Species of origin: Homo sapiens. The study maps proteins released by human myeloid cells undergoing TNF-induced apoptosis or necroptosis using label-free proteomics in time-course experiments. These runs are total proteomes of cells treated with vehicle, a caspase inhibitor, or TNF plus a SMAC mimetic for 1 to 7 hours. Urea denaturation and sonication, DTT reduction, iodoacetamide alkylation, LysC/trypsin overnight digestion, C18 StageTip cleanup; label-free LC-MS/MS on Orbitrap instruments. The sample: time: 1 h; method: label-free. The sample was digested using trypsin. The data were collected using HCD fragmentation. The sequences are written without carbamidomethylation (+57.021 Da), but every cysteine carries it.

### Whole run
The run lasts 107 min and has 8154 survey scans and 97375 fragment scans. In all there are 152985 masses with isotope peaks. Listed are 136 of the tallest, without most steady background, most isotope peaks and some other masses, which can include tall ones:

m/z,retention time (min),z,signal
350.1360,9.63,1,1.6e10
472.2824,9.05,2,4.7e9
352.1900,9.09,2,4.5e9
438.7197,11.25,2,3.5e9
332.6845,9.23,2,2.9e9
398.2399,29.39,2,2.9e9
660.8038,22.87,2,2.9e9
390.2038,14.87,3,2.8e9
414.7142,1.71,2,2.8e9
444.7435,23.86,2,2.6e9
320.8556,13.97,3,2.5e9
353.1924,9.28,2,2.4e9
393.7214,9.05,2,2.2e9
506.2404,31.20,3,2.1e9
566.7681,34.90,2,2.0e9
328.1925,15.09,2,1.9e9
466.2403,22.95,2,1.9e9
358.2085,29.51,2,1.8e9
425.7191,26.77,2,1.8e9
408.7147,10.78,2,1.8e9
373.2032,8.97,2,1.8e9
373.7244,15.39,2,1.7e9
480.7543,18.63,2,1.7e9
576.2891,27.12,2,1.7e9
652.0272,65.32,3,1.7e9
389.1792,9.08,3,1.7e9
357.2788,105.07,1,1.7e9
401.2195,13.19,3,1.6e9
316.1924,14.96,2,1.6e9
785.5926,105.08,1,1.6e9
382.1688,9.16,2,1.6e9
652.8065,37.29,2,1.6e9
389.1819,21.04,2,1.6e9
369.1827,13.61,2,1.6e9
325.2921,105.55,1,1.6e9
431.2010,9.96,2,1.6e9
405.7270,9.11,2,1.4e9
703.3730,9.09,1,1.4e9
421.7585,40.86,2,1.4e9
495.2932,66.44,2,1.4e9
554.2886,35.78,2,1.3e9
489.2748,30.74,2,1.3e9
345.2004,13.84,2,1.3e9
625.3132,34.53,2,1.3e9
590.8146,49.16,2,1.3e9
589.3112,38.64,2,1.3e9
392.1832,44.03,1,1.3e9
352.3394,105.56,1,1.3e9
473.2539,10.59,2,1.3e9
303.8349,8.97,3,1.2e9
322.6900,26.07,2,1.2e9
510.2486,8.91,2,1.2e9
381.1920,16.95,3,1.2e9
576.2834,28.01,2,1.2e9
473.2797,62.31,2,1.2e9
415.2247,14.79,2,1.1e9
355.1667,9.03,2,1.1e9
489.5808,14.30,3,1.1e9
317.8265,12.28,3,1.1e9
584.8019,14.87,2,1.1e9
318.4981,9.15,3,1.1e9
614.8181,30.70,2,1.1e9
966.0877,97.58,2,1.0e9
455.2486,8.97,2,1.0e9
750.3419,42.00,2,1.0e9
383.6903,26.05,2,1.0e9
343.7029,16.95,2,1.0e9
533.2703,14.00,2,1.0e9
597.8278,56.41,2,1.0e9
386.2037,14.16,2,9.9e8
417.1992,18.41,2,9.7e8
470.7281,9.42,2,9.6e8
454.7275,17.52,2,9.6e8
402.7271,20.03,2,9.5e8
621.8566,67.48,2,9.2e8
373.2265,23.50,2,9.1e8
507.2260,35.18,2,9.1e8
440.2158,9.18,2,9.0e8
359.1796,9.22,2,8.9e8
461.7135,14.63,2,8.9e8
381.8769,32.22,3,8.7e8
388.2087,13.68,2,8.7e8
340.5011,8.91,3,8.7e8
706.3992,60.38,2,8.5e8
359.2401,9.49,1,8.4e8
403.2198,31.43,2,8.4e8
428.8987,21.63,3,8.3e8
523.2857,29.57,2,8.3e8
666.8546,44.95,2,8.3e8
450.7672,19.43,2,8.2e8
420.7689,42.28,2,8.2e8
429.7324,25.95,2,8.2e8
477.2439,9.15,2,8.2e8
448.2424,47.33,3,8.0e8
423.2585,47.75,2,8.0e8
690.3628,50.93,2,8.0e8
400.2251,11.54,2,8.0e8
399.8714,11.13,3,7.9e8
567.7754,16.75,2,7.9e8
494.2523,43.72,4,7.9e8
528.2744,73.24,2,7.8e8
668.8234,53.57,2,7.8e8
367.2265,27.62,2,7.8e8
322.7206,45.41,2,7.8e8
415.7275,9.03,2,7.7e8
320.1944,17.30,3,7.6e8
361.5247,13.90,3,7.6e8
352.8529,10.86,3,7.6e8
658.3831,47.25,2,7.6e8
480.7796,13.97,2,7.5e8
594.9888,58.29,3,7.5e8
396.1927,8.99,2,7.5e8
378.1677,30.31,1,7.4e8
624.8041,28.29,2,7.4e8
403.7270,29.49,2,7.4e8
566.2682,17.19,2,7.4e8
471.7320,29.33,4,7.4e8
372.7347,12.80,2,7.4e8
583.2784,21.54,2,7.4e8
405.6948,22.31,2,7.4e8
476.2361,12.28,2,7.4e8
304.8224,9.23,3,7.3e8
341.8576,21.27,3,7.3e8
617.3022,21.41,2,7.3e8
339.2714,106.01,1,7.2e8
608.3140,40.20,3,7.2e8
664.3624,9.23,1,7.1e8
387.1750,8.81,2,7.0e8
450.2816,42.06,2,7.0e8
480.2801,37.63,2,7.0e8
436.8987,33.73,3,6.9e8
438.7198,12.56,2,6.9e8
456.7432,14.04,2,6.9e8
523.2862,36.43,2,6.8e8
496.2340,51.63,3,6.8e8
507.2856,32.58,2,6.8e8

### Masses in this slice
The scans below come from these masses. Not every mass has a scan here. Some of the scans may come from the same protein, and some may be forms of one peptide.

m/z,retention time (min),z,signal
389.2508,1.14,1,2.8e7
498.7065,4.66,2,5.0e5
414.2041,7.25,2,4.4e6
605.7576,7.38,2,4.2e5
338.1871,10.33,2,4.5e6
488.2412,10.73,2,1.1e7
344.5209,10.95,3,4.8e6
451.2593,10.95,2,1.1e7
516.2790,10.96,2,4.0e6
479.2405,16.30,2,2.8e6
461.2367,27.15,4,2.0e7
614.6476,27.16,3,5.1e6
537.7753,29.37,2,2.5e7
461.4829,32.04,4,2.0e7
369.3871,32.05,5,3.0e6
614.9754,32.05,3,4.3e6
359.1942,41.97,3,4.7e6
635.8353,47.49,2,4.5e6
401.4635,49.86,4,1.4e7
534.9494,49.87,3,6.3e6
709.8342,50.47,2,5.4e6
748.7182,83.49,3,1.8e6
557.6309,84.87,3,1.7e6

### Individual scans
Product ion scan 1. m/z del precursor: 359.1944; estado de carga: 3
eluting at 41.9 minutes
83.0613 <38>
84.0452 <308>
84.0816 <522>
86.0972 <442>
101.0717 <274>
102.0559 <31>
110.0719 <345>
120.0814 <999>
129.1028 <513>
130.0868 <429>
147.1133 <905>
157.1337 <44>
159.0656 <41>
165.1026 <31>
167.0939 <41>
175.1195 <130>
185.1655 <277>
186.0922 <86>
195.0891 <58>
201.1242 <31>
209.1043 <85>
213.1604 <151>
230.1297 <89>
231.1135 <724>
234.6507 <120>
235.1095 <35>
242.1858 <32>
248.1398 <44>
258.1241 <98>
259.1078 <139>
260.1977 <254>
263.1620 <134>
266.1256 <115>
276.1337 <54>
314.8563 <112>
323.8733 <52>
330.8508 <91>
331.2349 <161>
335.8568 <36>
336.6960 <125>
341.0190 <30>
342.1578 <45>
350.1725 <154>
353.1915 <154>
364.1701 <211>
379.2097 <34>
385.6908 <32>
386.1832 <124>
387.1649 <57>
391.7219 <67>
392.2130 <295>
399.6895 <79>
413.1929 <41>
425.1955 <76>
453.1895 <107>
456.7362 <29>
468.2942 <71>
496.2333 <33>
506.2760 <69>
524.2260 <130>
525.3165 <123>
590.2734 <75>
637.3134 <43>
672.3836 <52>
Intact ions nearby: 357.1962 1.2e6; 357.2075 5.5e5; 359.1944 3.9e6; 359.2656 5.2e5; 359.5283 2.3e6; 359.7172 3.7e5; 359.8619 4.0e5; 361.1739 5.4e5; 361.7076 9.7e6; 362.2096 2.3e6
Shortlist:
1. QFQFGHALK, confident, 99%
Peak assignments:
147.1133,y1 +K
260.1977,y2 +L
331.2349,y3 +A
468.2942,y4 +H
234.6507,y4++
525.3165,y5 +G
263.1620,y5++
672.3836,y6 +F
336.6960,y6++
276.1337,b2 +QF
129.1028,y1-H2O
130.0868,y1-NH3
242.1858,y2-H2O
392.2130,y7-NH3++
258.1241,b2-H2O
259.1078,b2-NH3
386.1832,b3-H2O
387.1649,b3-NH3
590.2734,b5-H2O
364.1701,b6-H2O++
399.6895,b7-H2O++
101.0717,a1
248.1398,a2
353.1915,parent-H2O+++
167.0939,int(GH-CO)
195.0891,int(GH)
209.1043,int(HA)
266.1256,int(GHA)
342.1578,int(FGH)
379.2097,int(GHAL)
413.1929,int(FGHA)
84.0452,immonium Q-NH3
84.0816,immonium K-NH3
86.0972,immonium L/I
110.0719,immonium H
120.0814,immonium F

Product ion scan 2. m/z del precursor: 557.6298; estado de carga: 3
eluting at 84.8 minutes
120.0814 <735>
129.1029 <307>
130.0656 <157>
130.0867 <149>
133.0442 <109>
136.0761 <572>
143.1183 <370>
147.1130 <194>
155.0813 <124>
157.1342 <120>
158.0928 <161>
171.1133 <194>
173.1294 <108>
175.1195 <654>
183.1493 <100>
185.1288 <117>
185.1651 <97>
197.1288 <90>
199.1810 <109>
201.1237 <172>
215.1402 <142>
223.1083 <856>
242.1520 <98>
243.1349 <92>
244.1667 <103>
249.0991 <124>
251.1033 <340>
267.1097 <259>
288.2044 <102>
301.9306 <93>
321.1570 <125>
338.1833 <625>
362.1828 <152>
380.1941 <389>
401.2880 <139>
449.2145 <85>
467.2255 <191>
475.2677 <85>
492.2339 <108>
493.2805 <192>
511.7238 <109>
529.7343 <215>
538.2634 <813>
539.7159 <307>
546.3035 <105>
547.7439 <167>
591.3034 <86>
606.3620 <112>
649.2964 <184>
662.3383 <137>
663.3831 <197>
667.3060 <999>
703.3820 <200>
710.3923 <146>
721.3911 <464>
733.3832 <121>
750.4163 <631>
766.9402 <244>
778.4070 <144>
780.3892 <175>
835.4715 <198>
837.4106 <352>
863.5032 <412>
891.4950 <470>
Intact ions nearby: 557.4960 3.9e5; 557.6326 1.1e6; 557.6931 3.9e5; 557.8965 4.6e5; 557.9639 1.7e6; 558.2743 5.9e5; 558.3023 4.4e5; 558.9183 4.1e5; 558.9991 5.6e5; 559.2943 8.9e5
Shortlist:
1. EHLLLDLGLEAEYR, confident, 99%
Peak assignments:
175.1195,y1 +R
338.1833,y2 +Y
467.2255,y3 +E
538.2634,y4 +A
667.3060,y5 +E
780.3892,y6 +L
837.4106,y7 +G
267.1097,b2 +EH
380.1941,b3 +L
493.2805,b4 +L
606.3620,b5 +L
721.3911,b6 +D
891.4950,b8 +LG
158.0928,y1-NH3
321.1570,y2-NH3
449.2145,y3-H2O
649.2964,y5-H2O
249.0991,b2-H2O
362.1828,b3-H2O
475.2677,b4-H2O
703.3820,b6-H2O
863.5032,a8
143.1183,int(LG-CO)
171.1133,int(LG)
215.1402,int(LE-CO)
243.1349,int(LE)
136.0761,immonium Y

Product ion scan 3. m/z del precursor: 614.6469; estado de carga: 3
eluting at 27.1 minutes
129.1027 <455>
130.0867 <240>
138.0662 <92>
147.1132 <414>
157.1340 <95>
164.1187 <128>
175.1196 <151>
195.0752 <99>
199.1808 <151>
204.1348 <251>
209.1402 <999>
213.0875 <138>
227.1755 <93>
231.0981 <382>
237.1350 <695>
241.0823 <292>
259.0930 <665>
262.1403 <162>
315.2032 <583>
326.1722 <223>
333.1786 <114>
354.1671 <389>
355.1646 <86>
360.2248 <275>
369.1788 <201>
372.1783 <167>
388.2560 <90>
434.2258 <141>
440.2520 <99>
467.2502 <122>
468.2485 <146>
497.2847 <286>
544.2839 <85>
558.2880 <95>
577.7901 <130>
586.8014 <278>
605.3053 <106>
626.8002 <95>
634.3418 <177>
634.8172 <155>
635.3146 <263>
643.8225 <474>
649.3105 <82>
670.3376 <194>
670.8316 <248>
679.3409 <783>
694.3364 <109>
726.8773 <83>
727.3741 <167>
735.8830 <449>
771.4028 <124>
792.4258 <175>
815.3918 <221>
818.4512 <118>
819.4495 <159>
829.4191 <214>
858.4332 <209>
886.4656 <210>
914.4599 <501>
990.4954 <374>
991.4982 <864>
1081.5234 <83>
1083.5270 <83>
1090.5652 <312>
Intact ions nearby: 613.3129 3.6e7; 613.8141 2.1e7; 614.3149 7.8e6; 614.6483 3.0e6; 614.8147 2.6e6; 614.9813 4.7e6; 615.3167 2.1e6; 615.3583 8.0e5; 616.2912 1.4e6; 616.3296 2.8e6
Shortlist:
1. EEILANGGSLSHHHGVGK, confident, 99%
Peak assignments:
147.1132,y1 +K
204.1348,y2 +G
360.2248,y4 +GV
497.2847,y5 +H
634.3418,y6 +H
771.4028,y7 +H
858.4332,y8 +S
558.2880,y11++ +GSL
586.8014,y12++ +G
643.8225,y13++ +N
679.3409,y14++ +A
735.8830,y15++ +L
792.4258,y16++ +I
259.0930,b2 +EE
372.1783,b3 +I
670.3376,b6 +LAN
129.1027,y1-H2O
130.0867,y1-NH3
577.7901,y12-H2O++
634.8172,y13-H2O++
635.3146,y13-NH3++
670.8316,y14-NH3++
726.8773,y15-H2O++
241.0823,b2-H2O
354.1671,b3-H2O
467.2502,b4-H2O
231.0981,a2
199.1808,int(IL-CO)
227.1755,int(IL)

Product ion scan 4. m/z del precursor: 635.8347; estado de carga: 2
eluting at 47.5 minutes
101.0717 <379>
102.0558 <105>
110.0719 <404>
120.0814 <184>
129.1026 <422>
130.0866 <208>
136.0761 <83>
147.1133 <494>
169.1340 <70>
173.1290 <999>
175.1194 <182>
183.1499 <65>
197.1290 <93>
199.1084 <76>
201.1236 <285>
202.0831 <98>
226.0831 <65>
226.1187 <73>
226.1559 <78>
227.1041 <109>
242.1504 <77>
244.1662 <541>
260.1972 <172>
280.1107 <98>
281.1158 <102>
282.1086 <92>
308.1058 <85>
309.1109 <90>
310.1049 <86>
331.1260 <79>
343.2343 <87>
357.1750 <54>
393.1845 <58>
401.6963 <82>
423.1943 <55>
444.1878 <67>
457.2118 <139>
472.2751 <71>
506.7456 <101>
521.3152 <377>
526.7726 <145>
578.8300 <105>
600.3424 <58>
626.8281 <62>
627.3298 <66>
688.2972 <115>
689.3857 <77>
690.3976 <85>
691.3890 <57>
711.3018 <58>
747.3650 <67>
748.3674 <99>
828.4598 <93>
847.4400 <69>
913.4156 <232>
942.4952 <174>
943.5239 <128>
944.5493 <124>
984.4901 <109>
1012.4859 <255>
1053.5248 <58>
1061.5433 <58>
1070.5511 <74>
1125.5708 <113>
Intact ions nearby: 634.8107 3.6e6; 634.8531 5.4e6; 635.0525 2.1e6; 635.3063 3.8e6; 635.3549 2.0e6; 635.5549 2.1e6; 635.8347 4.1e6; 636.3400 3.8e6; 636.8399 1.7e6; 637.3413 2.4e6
Shortlist:
1. SLQNDLQEVPK, confident, 99%
Peak assignments:
147.1133,y1 +K
244.1662,y2 +P
343.2343,y3 +V
472.2751,y4 +E
600.3424,y5 +Q
828.4598,y7 +DL
942.4952,y8 +N
1070.5511,y9 +Q
201.1236,b2 +SL
129.1026,y1-H2O
130.0866,y1-NH3
226.1559,y2-H2O
1053.5248,y9-NH3
526.7726,y9-H2O++
173.1290,a2
626.8281,parent-H2O++
627.3298,parent-NH3++
357.1750,int(DLQ)
101.0717,immonium Q
102.0558,immonium E

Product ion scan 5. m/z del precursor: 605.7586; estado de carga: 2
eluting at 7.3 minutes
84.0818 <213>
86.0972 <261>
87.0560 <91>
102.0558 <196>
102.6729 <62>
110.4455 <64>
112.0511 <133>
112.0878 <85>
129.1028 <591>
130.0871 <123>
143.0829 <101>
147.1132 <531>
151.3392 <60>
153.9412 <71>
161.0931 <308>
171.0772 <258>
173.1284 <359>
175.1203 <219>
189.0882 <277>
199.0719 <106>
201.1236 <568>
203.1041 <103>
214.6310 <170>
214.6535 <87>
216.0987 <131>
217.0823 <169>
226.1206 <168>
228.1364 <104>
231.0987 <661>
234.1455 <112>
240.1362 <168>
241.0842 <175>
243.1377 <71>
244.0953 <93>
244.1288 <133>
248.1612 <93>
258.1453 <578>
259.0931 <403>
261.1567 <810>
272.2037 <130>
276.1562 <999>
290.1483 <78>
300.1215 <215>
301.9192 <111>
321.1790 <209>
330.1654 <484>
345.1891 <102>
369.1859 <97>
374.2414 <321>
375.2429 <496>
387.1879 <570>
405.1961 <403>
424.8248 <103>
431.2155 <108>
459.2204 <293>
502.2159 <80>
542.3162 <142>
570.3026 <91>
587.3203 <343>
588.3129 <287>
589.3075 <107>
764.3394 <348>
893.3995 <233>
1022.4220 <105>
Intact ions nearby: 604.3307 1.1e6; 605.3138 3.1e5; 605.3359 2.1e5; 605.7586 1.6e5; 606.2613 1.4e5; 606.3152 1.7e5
Shortlist:
1. TSEEGTSEENK, confident, 99%
Peak assignments:
147.1132,y1 +K
261.1567,y2 +N
764.3394,y7
893.3995,y8 +E
1022.4220,y9 +E
189.0882,b2 +TS
129.1028,y1-H2O
130.0871,y1-NH3
244.1288,y2-NH3
502.2159,y4-NH3
171.0772,b2-H2O
300.1215,b3-H2O
161.0931,a2
84.0818,immonium K-NH3
87.0560,immonium N
102.0558,immonium E

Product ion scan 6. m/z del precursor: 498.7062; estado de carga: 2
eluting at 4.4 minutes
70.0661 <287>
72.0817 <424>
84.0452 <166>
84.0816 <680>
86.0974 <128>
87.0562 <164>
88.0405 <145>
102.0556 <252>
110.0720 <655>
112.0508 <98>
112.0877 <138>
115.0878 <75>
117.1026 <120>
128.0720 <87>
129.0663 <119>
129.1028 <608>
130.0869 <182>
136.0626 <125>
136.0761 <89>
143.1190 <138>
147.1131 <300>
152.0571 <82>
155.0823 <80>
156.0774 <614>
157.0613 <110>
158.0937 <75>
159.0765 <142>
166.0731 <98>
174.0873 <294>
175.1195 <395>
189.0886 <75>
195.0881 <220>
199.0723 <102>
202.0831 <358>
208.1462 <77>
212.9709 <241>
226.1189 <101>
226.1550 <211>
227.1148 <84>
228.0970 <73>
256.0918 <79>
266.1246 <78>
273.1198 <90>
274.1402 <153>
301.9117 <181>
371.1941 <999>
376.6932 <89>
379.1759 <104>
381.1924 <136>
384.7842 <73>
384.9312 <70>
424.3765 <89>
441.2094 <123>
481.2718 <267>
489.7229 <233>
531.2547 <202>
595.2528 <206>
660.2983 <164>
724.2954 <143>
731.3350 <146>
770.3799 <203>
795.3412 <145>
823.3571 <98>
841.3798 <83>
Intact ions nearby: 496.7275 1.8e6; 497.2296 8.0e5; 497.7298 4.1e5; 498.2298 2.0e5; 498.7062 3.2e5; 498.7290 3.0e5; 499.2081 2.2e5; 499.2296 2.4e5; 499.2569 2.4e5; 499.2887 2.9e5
Shortlist:
1. NSAESEGM(ox)R, confident, 99%
Peak assignments:
175.1195,y1 +R
379.1759,y3 +GM(ox)
595.2528,y5 +SE
724.2954,y6 +E
202.0831,b2 +NS
273.1198,b3 +A
158.0937,y1-NH3
531.2547,y5-CH4SO
660.2983,y6-CH4SO
731.3350,y7-CH4SO
256.0918,b3-NH3
87.0562,a1
174.0873,a2
84.0452,immonium E-H2O
102.0556,immonium E
112.0877,immonium R-NH3

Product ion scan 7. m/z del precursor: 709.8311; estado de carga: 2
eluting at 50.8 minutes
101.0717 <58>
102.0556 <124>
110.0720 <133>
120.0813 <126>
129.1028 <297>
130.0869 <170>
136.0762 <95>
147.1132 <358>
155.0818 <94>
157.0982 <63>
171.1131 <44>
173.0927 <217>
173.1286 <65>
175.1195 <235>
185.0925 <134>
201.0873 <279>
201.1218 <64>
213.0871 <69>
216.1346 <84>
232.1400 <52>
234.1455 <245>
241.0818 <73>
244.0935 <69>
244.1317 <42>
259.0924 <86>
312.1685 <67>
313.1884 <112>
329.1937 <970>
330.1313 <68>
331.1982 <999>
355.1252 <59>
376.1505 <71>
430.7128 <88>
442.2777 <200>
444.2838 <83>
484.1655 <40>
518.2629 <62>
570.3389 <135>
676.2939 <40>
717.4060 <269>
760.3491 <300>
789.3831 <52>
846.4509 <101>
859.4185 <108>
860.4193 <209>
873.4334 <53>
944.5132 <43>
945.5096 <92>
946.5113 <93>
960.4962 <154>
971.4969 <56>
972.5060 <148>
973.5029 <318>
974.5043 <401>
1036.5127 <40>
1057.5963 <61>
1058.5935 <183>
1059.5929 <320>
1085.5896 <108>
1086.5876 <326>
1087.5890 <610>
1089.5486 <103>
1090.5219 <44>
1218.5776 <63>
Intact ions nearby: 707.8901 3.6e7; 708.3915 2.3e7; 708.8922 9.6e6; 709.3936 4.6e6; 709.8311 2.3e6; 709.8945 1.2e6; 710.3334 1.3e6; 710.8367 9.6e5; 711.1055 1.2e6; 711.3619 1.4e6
Shortlist:
1. AEEENEFQIPGR, confident, 99%
Peak assignments:
175.1195,y1 +R
232.1400,y2 +G
329.1937,y3 +P
442.2777,y4 +I
570.3389,y5 +Q
717.4060,y6 +F
846.4509,y7 +E
960.4962,y8 +N
1089.5486,y9 +E
1218.5776,y10 +E
201.0873,b2 +AE
330.1313,b3 +E
312.1685,y3-NH3
173.0927,a2
518.2629,int(EFQI)
101.0717,immonium Q
102.0556,immonium E
120.0813,immonium F

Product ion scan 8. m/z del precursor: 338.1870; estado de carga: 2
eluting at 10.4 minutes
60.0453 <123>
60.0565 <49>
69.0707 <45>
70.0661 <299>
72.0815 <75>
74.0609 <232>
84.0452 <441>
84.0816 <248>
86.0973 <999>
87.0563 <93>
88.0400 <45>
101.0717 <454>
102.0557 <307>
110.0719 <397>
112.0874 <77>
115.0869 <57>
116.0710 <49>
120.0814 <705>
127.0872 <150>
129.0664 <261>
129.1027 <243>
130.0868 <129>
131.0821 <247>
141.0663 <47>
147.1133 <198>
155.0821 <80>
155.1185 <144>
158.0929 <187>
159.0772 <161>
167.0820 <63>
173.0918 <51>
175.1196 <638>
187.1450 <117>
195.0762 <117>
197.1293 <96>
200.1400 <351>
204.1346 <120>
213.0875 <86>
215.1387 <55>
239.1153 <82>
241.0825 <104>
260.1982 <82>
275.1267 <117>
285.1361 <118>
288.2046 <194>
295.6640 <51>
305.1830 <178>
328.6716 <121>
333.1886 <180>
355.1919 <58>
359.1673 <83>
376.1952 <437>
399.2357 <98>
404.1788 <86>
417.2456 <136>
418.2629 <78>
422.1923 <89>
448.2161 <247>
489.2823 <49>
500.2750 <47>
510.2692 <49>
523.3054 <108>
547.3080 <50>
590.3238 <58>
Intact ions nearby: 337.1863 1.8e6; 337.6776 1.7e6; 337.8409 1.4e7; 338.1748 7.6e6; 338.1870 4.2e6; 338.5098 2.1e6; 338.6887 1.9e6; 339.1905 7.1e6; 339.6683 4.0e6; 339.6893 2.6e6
Shortlist:
1. GAEITGK, confident, 98%
Peak assignments:
147.1133,y1 +K
204.1346,y2 +G
305.1830,y3 +T
418.2629,y4 +I
547.3080,y5 +E
129.0664,b2 +GA
129.1027,y1-H2O
130.0868,y1-NH3
101.0717,a2
74.0609,immonium T
84.0452,immonium E-H2O
84.0816,immonium K-NH3
86.0973,immonium L/I
102.0557,immonium E
Further peaks fit a co-eluting peptide: FHHTIGGSR, charge 3, m/z 337.84; its peaks: y1 175.1196, b2 285.1361, y4 376.1952, b3 422.1923, y5 489.2823, y6 590.3238

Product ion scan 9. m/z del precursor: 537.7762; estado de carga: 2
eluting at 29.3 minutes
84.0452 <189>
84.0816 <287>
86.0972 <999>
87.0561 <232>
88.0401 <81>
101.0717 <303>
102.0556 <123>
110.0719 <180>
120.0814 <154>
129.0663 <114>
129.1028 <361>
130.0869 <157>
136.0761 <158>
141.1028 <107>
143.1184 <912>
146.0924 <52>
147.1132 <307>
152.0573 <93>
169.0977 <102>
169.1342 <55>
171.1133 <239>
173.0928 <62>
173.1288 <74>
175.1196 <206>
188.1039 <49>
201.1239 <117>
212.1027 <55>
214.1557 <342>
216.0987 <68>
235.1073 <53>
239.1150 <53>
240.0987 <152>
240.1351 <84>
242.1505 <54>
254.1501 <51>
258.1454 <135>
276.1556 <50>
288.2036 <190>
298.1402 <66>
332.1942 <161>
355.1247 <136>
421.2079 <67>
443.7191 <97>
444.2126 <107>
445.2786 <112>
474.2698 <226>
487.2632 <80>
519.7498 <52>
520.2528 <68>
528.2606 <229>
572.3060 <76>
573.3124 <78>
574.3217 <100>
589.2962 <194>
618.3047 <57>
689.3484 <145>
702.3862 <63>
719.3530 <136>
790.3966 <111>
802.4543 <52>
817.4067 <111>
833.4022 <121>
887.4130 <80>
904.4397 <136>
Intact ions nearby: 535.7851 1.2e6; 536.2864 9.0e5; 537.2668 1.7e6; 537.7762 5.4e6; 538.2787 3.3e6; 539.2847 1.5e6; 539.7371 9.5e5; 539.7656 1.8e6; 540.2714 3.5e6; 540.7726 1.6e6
Shortlist:
1. GLNTDELGQK, confident, 99%
Peak assignments:
147.1132,y1 +K
332.1942,y3 +GQ
445.2786,y4 +L
574.3217,y5 +E
689.3484,y6 +D
790.3966,y7 +T
904.4397,y8 +N
171.1133,b2 +GL
129.1028,y1-H2O
130.0869,y1-NH3
258.1454,y2-NH3
887.4130,y8-NH3
443.7191,y8-H2O++
444.2126,y8-NH3++
143.1184,a2
84.0452,immonium E-H2O
84.0816,immonium K-NH3
86.0972,immonium L/I
87.0561,immonium N
88.0401,immonium D
101.0717,immonium Q
102.0556,immonium E

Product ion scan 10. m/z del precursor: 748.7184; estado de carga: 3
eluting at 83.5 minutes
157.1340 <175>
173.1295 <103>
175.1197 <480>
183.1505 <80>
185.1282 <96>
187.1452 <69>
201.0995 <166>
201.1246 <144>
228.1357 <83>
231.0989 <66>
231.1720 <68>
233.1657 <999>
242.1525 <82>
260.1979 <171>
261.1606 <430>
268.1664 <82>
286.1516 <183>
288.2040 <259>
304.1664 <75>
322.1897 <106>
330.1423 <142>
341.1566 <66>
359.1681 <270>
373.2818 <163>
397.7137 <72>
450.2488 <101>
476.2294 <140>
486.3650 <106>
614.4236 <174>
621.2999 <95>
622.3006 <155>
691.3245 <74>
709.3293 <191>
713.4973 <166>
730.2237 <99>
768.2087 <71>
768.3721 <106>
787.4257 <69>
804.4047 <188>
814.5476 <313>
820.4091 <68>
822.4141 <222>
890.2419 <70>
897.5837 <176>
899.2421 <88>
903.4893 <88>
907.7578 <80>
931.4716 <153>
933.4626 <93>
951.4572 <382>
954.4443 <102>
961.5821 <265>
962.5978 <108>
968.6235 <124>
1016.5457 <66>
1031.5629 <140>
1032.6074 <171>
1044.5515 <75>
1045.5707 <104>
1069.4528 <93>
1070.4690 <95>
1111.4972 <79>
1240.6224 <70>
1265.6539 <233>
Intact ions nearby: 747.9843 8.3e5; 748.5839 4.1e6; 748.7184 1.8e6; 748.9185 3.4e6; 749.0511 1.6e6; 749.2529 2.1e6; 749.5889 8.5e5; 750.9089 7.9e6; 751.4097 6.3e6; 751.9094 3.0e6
Shortlist:
1. ALHQGDSLECTAM(ox)TVQILLK, confident, 99%
Peak assignments:
260.1979,y2 +LK
373.2818,y3 +L
187.1452,y3++
486.3650,y4 +I
614.4236,y5 +Q
713.4973,y6 +V
814.5476,y7 +T
961.5821,y8 +M(ox)
1032.6074,y9 +A
185.1282,b2 +AL
322.1897,b3 +H
450.2488,b4 +Q
622.3006,b6 +GD
709.3293,b7 +S
822.4141,b8 +L
951.4572,b9 +E
476.2294,b9++
1111.4972,b10 +C
897.5837,y8-CH4SO
968.6235,y9-CH4SO
691.3245,b7-H2O
804.4047,b8-H2O
157.1340,a2

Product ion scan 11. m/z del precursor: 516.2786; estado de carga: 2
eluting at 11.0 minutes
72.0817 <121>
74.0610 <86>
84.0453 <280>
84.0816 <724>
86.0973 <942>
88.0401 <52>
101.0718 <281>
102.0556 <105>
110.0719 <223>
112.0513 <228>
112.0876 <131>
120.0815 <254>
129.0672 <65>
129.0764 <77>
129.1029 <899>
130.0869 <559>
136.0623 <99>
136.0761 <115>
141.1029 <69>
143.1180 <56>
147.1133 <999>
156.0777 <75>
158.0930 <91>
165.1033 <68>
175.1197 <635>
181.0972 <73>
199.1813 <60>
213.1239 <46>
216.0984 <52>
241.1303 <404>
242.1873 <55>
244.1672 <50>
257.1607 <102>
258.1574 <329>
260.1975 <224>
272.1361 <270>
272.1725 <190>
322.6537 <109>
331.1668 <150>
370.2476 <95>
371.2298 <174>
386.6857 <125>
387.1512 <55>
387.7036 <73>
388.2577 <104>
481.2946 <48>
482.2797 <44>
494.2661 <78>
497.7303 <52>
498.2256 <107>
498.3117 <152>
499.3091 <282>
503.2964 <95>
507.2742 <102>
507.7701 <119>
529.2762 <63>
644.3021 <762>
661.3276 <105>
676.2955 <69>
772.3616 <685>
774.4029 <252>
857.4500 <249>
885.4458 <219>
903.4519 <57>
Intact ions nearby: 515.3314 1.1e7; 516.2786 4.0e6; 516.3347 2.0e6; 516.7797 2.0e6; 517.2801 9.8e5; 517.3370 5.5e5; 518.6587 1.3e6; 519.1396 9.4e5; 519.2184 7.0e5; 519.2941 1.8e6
Shortlist:
1. TRPSSDQLK, confident, 99%
Peak assignments:
147.1133,y1 +K
260.1975,y2 +L
388.2577,y3 +Q
774.4029,y7
387.7036,y7++
258.1574,b2 +TR
529.2762,b5 +PSS
644.3021,b6 +D
322.6537,b6++
772.3616,b7 +Q
386.6857,b7++
885.4458,b8 +L
129.1029,y1-H2O
130.0869,y1-NH3
242.1873,y2-H2O
370.2476,y3-H2O
371.2298,y3-NH3
241.1303,b2-NH3
74.0610,a1
857.4500,a8
507.2742,parent-H2O++
507.7701,parent-NH3++
387.1512,int(PSSD)
84.0453,immonium Q-NH3
84.0816,immonium K-NH3
86.0973,immonium L/I
88.0401,immonium D
101.0718,immonium Q
112.0876,immonium R-NH3

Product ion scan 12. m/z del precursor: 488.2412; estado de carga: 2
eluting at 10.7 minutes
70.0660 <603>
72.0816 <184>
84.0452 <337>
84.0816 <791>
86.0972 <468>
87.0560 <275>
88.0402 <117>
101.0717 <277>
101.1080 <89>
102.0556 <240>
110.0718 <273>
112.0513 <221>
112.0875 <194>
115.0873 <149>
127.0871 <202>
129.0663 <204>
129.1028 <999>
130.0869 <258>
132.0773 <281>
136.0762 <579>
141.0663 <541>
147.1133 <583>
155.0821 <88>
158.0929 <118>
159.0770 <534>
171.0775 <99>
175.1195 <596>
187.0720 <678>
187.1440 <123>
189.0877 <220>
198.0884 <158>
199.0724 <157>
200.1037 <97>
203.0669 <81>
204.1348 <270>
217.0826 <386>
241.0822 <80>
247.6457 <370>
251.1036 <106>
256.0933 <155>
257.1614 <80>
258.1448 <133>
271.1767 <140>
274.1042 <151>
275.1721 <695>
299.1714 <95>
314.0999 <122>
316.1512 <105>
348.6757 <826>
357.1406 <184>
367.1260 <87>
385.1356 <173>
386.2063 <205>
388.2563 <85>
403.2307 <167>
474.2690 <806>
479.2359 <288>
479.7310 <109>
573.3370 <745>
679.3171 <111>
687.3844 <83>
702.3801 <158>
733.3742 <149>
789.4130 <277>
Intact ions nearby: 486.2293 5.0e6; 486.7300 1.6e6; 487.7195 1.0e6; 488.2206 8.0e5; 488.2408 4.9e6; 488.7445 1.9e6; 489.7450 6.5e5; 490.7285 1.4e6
Shortlist:
1. ADSEVAQAGK, confident, 99%
Peak assignments:
147.1133,y1 +K
204.1348,y2 +G
275.1721,y3 +A
403.2307,y4 +Q
474.2690,y5 +A
573.3370,y6 +V
702.3801,y7 +E
789.4130,y8 +S
187.0720,b2 +AD
274.1042,b3 +S
129.1028,y1-H2O
130.0869,y1-NH3
257.1614,y3-H2O
258.1448,y3-NH3
386.2063,y4-NH3
256.0933,b3-H2O
385.1356,b4-H2O
159.0770,a2
479.2359,parent-H2O++
479.7310,parent-NH3++
299.1714,int(VAQ)
316.1512,int(SEV)
72.0816,immonium V
84.0452,immonium E-H2O
84.0816,immonium K-NH3
88.0402,immonium D
101.0717,immonium Q
101.1080,immonium K
102.0556,immonium E

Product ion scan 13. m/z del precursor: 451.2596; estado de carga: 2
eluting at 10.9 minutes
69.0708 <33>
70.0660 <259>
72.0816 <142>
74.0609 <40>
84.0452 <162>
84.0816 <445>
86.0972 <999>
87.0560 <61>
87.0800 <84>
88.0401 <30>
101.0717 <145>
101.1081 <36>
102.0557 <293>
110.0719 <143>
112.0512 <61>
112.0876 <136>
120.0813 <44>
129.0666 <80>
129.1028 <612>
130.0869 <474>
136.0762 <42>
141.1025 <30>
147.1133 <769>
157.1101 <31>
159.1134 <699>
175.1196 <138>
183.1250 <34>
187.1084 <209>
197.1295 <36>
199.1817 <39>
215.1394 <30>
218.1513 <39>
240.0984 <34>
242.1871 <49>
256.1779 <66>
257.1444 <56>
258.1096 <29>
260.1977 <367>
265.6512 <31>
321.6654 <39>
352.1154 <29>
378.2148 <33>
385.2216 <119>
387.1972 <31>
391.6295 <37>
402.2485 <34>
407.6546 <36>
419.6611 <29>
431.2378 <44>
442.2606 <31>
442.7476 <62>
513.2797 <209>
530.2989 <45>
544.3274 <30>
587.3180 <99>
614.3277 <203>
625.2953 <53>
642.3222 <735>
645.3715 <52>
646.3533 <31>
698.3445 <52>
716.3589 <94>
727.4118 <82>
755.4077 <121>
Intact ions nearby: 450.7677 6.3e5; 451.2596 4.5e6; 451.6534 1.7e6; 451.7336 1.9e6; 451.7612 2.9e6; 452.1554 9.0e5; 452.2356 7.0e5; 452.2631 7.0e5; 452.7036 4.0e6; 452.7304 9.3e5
Shortlist:
1. RVEQEIK, fairly confident, 95%
Peak assignments:
147.1133,y1 +K
260.1977,y2 +I
256.1779,b2 +RV
385.2216,b3 +E
513.2797,b4 +Q
257.1444,b4++
642.3222,b5 +E
321.6654,b5++
755.4077,b6 +I
129.1028,y1-H2O
130.0869,y1-NH3
242.1871,y2-H2O
625.2953,b5-NH3
614.3277,a5
727.4118,a6
442.7476,parent-NH3++
240.0984,int(EQ-H2O)
258.1096,int(EQ)
72.0816,immonium V
84.0452,immonium E-H2O
84.0816,immonium K-NH3
86.0972,immonium L/I
101.0717,immonium Q
101.1081,immonium K
102.0557,immonium E
112.0876,immonium R-NH3

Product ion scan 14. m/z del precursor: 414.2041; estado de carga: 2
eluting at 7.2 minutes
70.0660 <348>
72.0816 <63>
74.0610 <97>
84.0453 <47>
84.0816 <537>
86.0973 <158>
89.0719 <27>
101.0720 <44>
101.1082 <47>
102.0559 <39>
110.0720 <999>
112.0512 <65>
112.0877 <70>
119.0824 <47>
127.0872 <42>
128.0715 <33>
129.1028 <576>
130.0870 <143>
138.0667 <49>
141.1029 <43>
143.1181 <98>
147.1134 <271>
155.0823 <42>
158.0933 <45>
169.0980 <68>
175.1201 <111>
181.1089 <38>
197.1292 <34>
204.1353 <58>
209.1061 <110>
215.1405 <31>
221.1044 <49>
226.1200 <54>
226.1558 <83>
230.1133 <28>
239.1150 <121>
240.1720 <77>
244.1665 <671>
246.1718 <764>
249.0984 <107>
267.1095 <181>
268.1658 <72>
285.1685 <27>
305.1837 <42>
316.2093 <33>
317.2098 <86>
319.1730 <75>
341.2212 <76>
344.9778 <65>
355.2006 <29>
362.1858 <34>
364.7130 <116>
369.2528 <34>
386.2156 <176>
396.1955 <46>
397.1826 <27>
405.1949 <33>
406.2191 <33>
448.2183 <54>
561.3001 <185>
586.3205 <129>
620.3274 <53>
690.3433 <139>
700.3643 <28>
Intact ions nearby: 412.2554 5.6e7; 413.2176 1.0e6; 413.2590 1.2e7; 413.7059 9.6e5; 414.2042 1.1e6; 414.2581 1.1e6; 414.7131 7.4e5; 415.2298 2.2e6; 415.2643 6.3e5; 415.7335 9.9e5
Shortlist:
1. HEIESGR, confident, 98%
Peak assignments:
175.1201,y1 +R
319.1730,y3 +SG
448.2183,y4 +E
561.3001,y5 +I
690.3433,y6 +E
267.1095,b2 +HE
158.0933,y1-NH3
249.0984,b2-H2O
362.1858,b3-H2O
239.1150,a2
84.0453,immonium E-H2O
86.0973,immonium L/I
102.0559,immonium E
110.0720,immonium H
112.0877,immonium R-NH3

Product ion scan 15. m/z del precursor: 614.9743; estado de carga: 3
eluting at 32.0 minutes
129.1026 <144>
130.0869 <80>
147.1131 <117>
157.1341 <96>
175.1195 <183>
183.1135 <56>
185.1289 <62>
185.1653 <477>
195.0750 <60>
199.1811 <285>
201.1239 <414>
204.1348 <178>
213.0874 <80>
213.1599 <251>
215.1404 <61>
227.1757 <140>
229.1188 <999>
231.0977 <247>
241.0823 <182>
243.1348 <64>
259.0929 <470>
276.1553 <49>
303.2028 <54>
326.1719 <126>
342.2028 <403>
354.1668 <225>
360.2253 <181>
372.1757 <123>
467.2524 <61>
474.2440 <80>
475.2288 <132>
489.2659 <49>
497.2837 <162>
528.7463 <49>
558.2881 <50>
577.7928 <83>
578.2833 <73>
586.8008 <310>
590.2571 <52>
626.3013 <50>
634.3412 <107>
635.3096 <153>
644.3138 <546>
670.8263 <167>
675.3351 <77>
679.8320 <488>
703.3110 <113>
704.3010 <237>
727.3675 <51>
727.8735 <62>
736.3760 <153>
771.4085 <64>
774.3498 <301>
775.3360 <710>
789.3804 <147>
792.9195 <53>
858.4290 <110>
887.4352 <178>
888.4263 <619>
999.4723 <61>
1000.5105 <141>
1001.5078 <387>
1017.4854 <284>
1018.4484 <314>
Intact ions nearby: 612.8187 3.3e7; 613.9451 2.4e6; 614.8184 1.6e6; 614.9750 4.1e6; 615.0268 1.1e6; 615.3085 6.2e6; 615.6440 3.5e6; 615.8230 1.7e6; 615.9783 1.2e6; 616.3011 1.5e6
Relative to scan 3, the neutral mass is about 0.98 Da heavier. Recurring here: that scan's y2, y4, y5, y6, y7, y8, y11++ and y12++. Shifted by that mass, divided by the ion's charge: that scan's y13++ to 644.3138, y14++ to 679.8320, y15++ to 736.3760, y16++ to 792.9195.
Shortlist:
1. EEILAN(deam)GGSLSHHHGVGK, confident, 99%
Peak assignments:
147.1131,y1 +K
204.1348,y2 +G
303.2028,y3 +V
360.2253,y4 +G
497.2837,y5 +H
634.3412,y6 +H
771.4085,y7 +H
858.4290,y8 +S
558.2881,y11++ +GSL
586.8008,y12++ +G
644.3138,y13++ +N(deam)
679.8320,y14++ +A
736.3760,y15++ +L
792.9195,y16++ +I
259.0929,b2 +EE
372.1757,b3 +I
129.1026,y1-H2O
130.0869,y1-NH3
577.7928,y12-H2O++
578.2833,y12-NH3++
635.3096,y13-H2O++
670.8263,y14-H2O++
727.3675,y15-H2O++
241.0823,b2-H2O
354.1668,b3-H2O
467.2524,b4-H2O
231.0977,a2
727.8735,y15-H2O++ isotope

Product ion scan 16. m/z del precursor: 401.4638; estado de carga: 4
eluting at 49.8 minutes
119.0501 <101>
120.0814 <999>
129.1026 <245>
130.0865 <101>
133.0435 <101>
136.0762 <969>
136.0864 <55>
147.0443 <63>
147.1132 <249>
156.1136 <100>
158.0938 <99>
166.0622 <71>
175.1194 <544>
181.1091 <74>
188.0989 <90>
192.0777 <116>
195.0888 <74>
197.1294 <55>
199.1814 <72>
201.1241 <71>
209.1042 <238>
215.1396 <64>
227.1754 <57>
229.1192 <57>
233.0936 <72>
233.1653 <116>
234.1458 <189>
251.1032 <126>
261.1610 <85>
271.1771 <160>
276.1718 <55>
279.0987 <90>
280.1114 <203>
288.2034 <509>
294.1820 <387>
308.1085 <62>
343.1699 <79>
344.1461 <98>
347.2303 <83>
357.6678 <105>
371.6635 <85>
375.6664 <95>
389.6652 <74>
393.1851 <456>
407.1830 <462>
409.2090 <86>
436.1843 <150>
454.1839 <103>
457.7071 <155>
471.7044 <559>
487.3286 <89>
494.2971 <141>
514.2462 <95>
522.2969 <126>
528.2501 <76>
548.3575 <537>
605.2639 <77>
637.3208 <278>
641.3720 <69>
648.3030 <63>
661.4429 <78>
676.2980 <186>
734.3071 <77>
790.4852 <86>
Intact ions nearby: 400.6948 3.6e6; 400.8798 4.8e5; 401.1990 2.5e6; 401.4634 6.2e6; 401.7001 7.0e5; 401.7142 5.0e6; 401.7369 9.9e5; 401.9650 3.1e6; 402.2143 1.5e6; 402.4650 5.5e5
Shortlist:
1. AHGHCLHEIFLLR, confident, 99%
Peak assignments:
175.1194,y1 +R
288.2034,y2 +L
548.3575,y4 +FL
661.4429,y5 +I
790.4852,y6 +E
209.1042,b2 +AH
676.2980,b6
407.1830,b7++ +H
471.7044,b8++ +E
528.2501,b9++ +I
158.0938,y1-NH3
271.1771,y2-NH3
181.1091,a2
648.3030,a6
195.0888,int(HG)
199.1814,int(LL-CO)
227.1754,int(LL)
233.1653,int(IF-CO)
261.1610,int(IF)
487.3286,int(IFLL)
120.0814,immonium F
133.0435,immonium C(cam)

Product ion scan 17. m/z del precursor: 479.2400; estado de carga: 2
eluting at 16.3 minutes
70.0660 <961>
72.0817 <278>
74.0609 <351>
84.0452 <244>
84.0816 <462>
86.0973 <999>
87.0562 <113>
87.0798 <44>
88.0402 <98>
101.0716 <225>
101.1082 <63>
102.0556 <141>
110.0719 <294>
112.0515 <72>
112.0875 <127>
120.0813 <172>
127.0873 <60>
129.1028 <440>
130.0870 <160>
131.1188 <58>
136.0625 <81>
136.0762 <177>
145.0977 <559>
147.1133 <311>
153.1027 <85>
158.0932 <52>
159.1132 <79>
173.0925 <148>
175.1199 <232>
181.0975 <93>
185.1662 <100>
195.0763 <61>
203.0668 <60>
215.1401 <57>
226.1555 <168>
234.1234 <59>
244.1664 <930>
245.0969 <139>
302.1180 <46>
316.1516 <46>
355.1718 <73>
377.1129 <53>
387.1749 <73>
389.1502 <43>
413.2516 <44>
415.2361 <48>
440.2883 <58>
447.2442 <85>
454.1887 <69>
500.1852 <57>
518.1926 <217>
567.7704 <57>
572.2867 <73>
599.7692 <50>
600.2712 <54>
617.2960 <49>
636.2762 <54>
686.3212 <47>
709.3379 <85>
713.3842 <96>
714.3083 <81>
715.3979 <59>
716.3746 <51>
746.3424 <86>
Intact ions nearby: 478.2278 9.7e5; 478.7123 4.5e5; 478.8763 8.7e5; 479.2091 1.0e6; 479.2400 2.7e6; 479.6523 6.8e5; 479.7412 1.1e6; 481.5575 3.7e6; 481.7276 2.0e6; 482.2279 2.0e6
Shortlist:
1. PM(ox)GSEPVPK, confident, 98%
Peak assignments:
147.1133,y1 +K
244.1664,y2 +P
440.2883,y4 +PV
713.3842,y7 +GSE
245.0969,b2 +PM(ox)
302.1180,b3 +G
389.1502,b4 +S
518.1926,b5 +E
714.3083,b7 +PV
129.1028,y1-H2O
130.0870,y1-NH3
226.1555,y2-H2O
181.0975,b2-CH4SO
500.1852,b5-H2O
686.3212,a7
447.2442,parent-CH4SO++
70.0660,immonium P
72.0817,immonium V
84.0452,immonium E-H2O
84.0816,immonium K-NH3
101.1082,immonium K
102.0556,immonium E

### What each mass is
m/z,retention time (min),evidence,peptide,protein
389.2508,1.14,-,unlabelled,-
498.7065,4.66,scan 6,NSAESEGM(ox)R,XPNPEP1
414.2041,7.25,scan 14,HEIESGR,GTPBP1
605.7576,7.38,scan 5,TSEEGTSEENK,GTF3C3
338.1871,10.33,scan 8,GAEITGK,SPART
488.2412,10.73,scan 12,ADSEVAQAGK,TRIM33
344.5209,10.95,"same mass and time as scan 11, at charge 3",TRPSSDQLK,SPART
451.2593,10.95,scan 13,RVEQEIK,TRIM33
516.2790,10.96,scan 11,TRPSSDQLK,SPART
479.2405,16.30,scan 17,PM(ox)GSEPVPK,SLC25A13
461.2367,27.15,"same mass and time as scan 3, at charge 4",EEILANGGSLSHHHGVGK,AGPS
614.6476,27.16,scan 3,EEILANGGSLSHHHGVGK,AGPS
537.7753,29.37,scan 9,GLNTDELGQK,SPART
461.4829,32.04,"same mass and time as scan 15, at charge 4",EEILAN(deam)GGSLSHHHGVGK,AGPS
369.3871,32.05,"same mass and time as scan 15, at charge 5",EEILAN(deam)GGSLSHHHGVGK,AGPS
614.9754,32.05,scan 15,EEILAN(deam)GGSLSHHHGVGK,AGPS
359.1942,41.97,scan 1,QFQFGHALK,AGPS
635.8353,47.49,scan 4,SLQNDLQEVPK,SPART
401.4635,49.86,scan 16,AHGHCLHEIFLLR,AGPS
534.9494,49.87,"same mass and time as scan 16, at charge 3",AHGHCLHEIFLLR,AGPS
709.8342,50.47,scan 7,AEEENEFQIPGR,SPART
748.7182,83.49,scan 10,ALHQGDSLECTAM(ox)TVQILLK,COPE
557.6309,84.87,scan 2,EHLLLDLGLEAEYR,XPNPEP1

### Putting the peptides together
- Scans 1, 3, 15 and 16: 3 peptides of Alkyldihydroxyacetonephosphate synthase, peroxisomal (AGPS, O00116). These scans cover residues 186-198, 425-433 and 604-621 of its 658 residues.
- Scans 2 and 6: 2 peptides of Xaa-Pro aminopeptidase 1 (XPNPEP1, Q9NQW7). These scans cover residues 249-262 and 323-331 of its 623 residues.
- Scans 4, 7, 8, 9 and 11: 5 peptides of Spartin (SPART, Q8N0X7). These scans cover residues 30-39, 102-112, 342-362 and 441-447 of its 666 residues.
- Scans 12 and 13: 2 peptides of E3 ubiquitin-protein ligase TRIM33 (TRIM33, Q9UPN9). These scans cover residues 357-363 and 1058-1067 of its 1127 residues.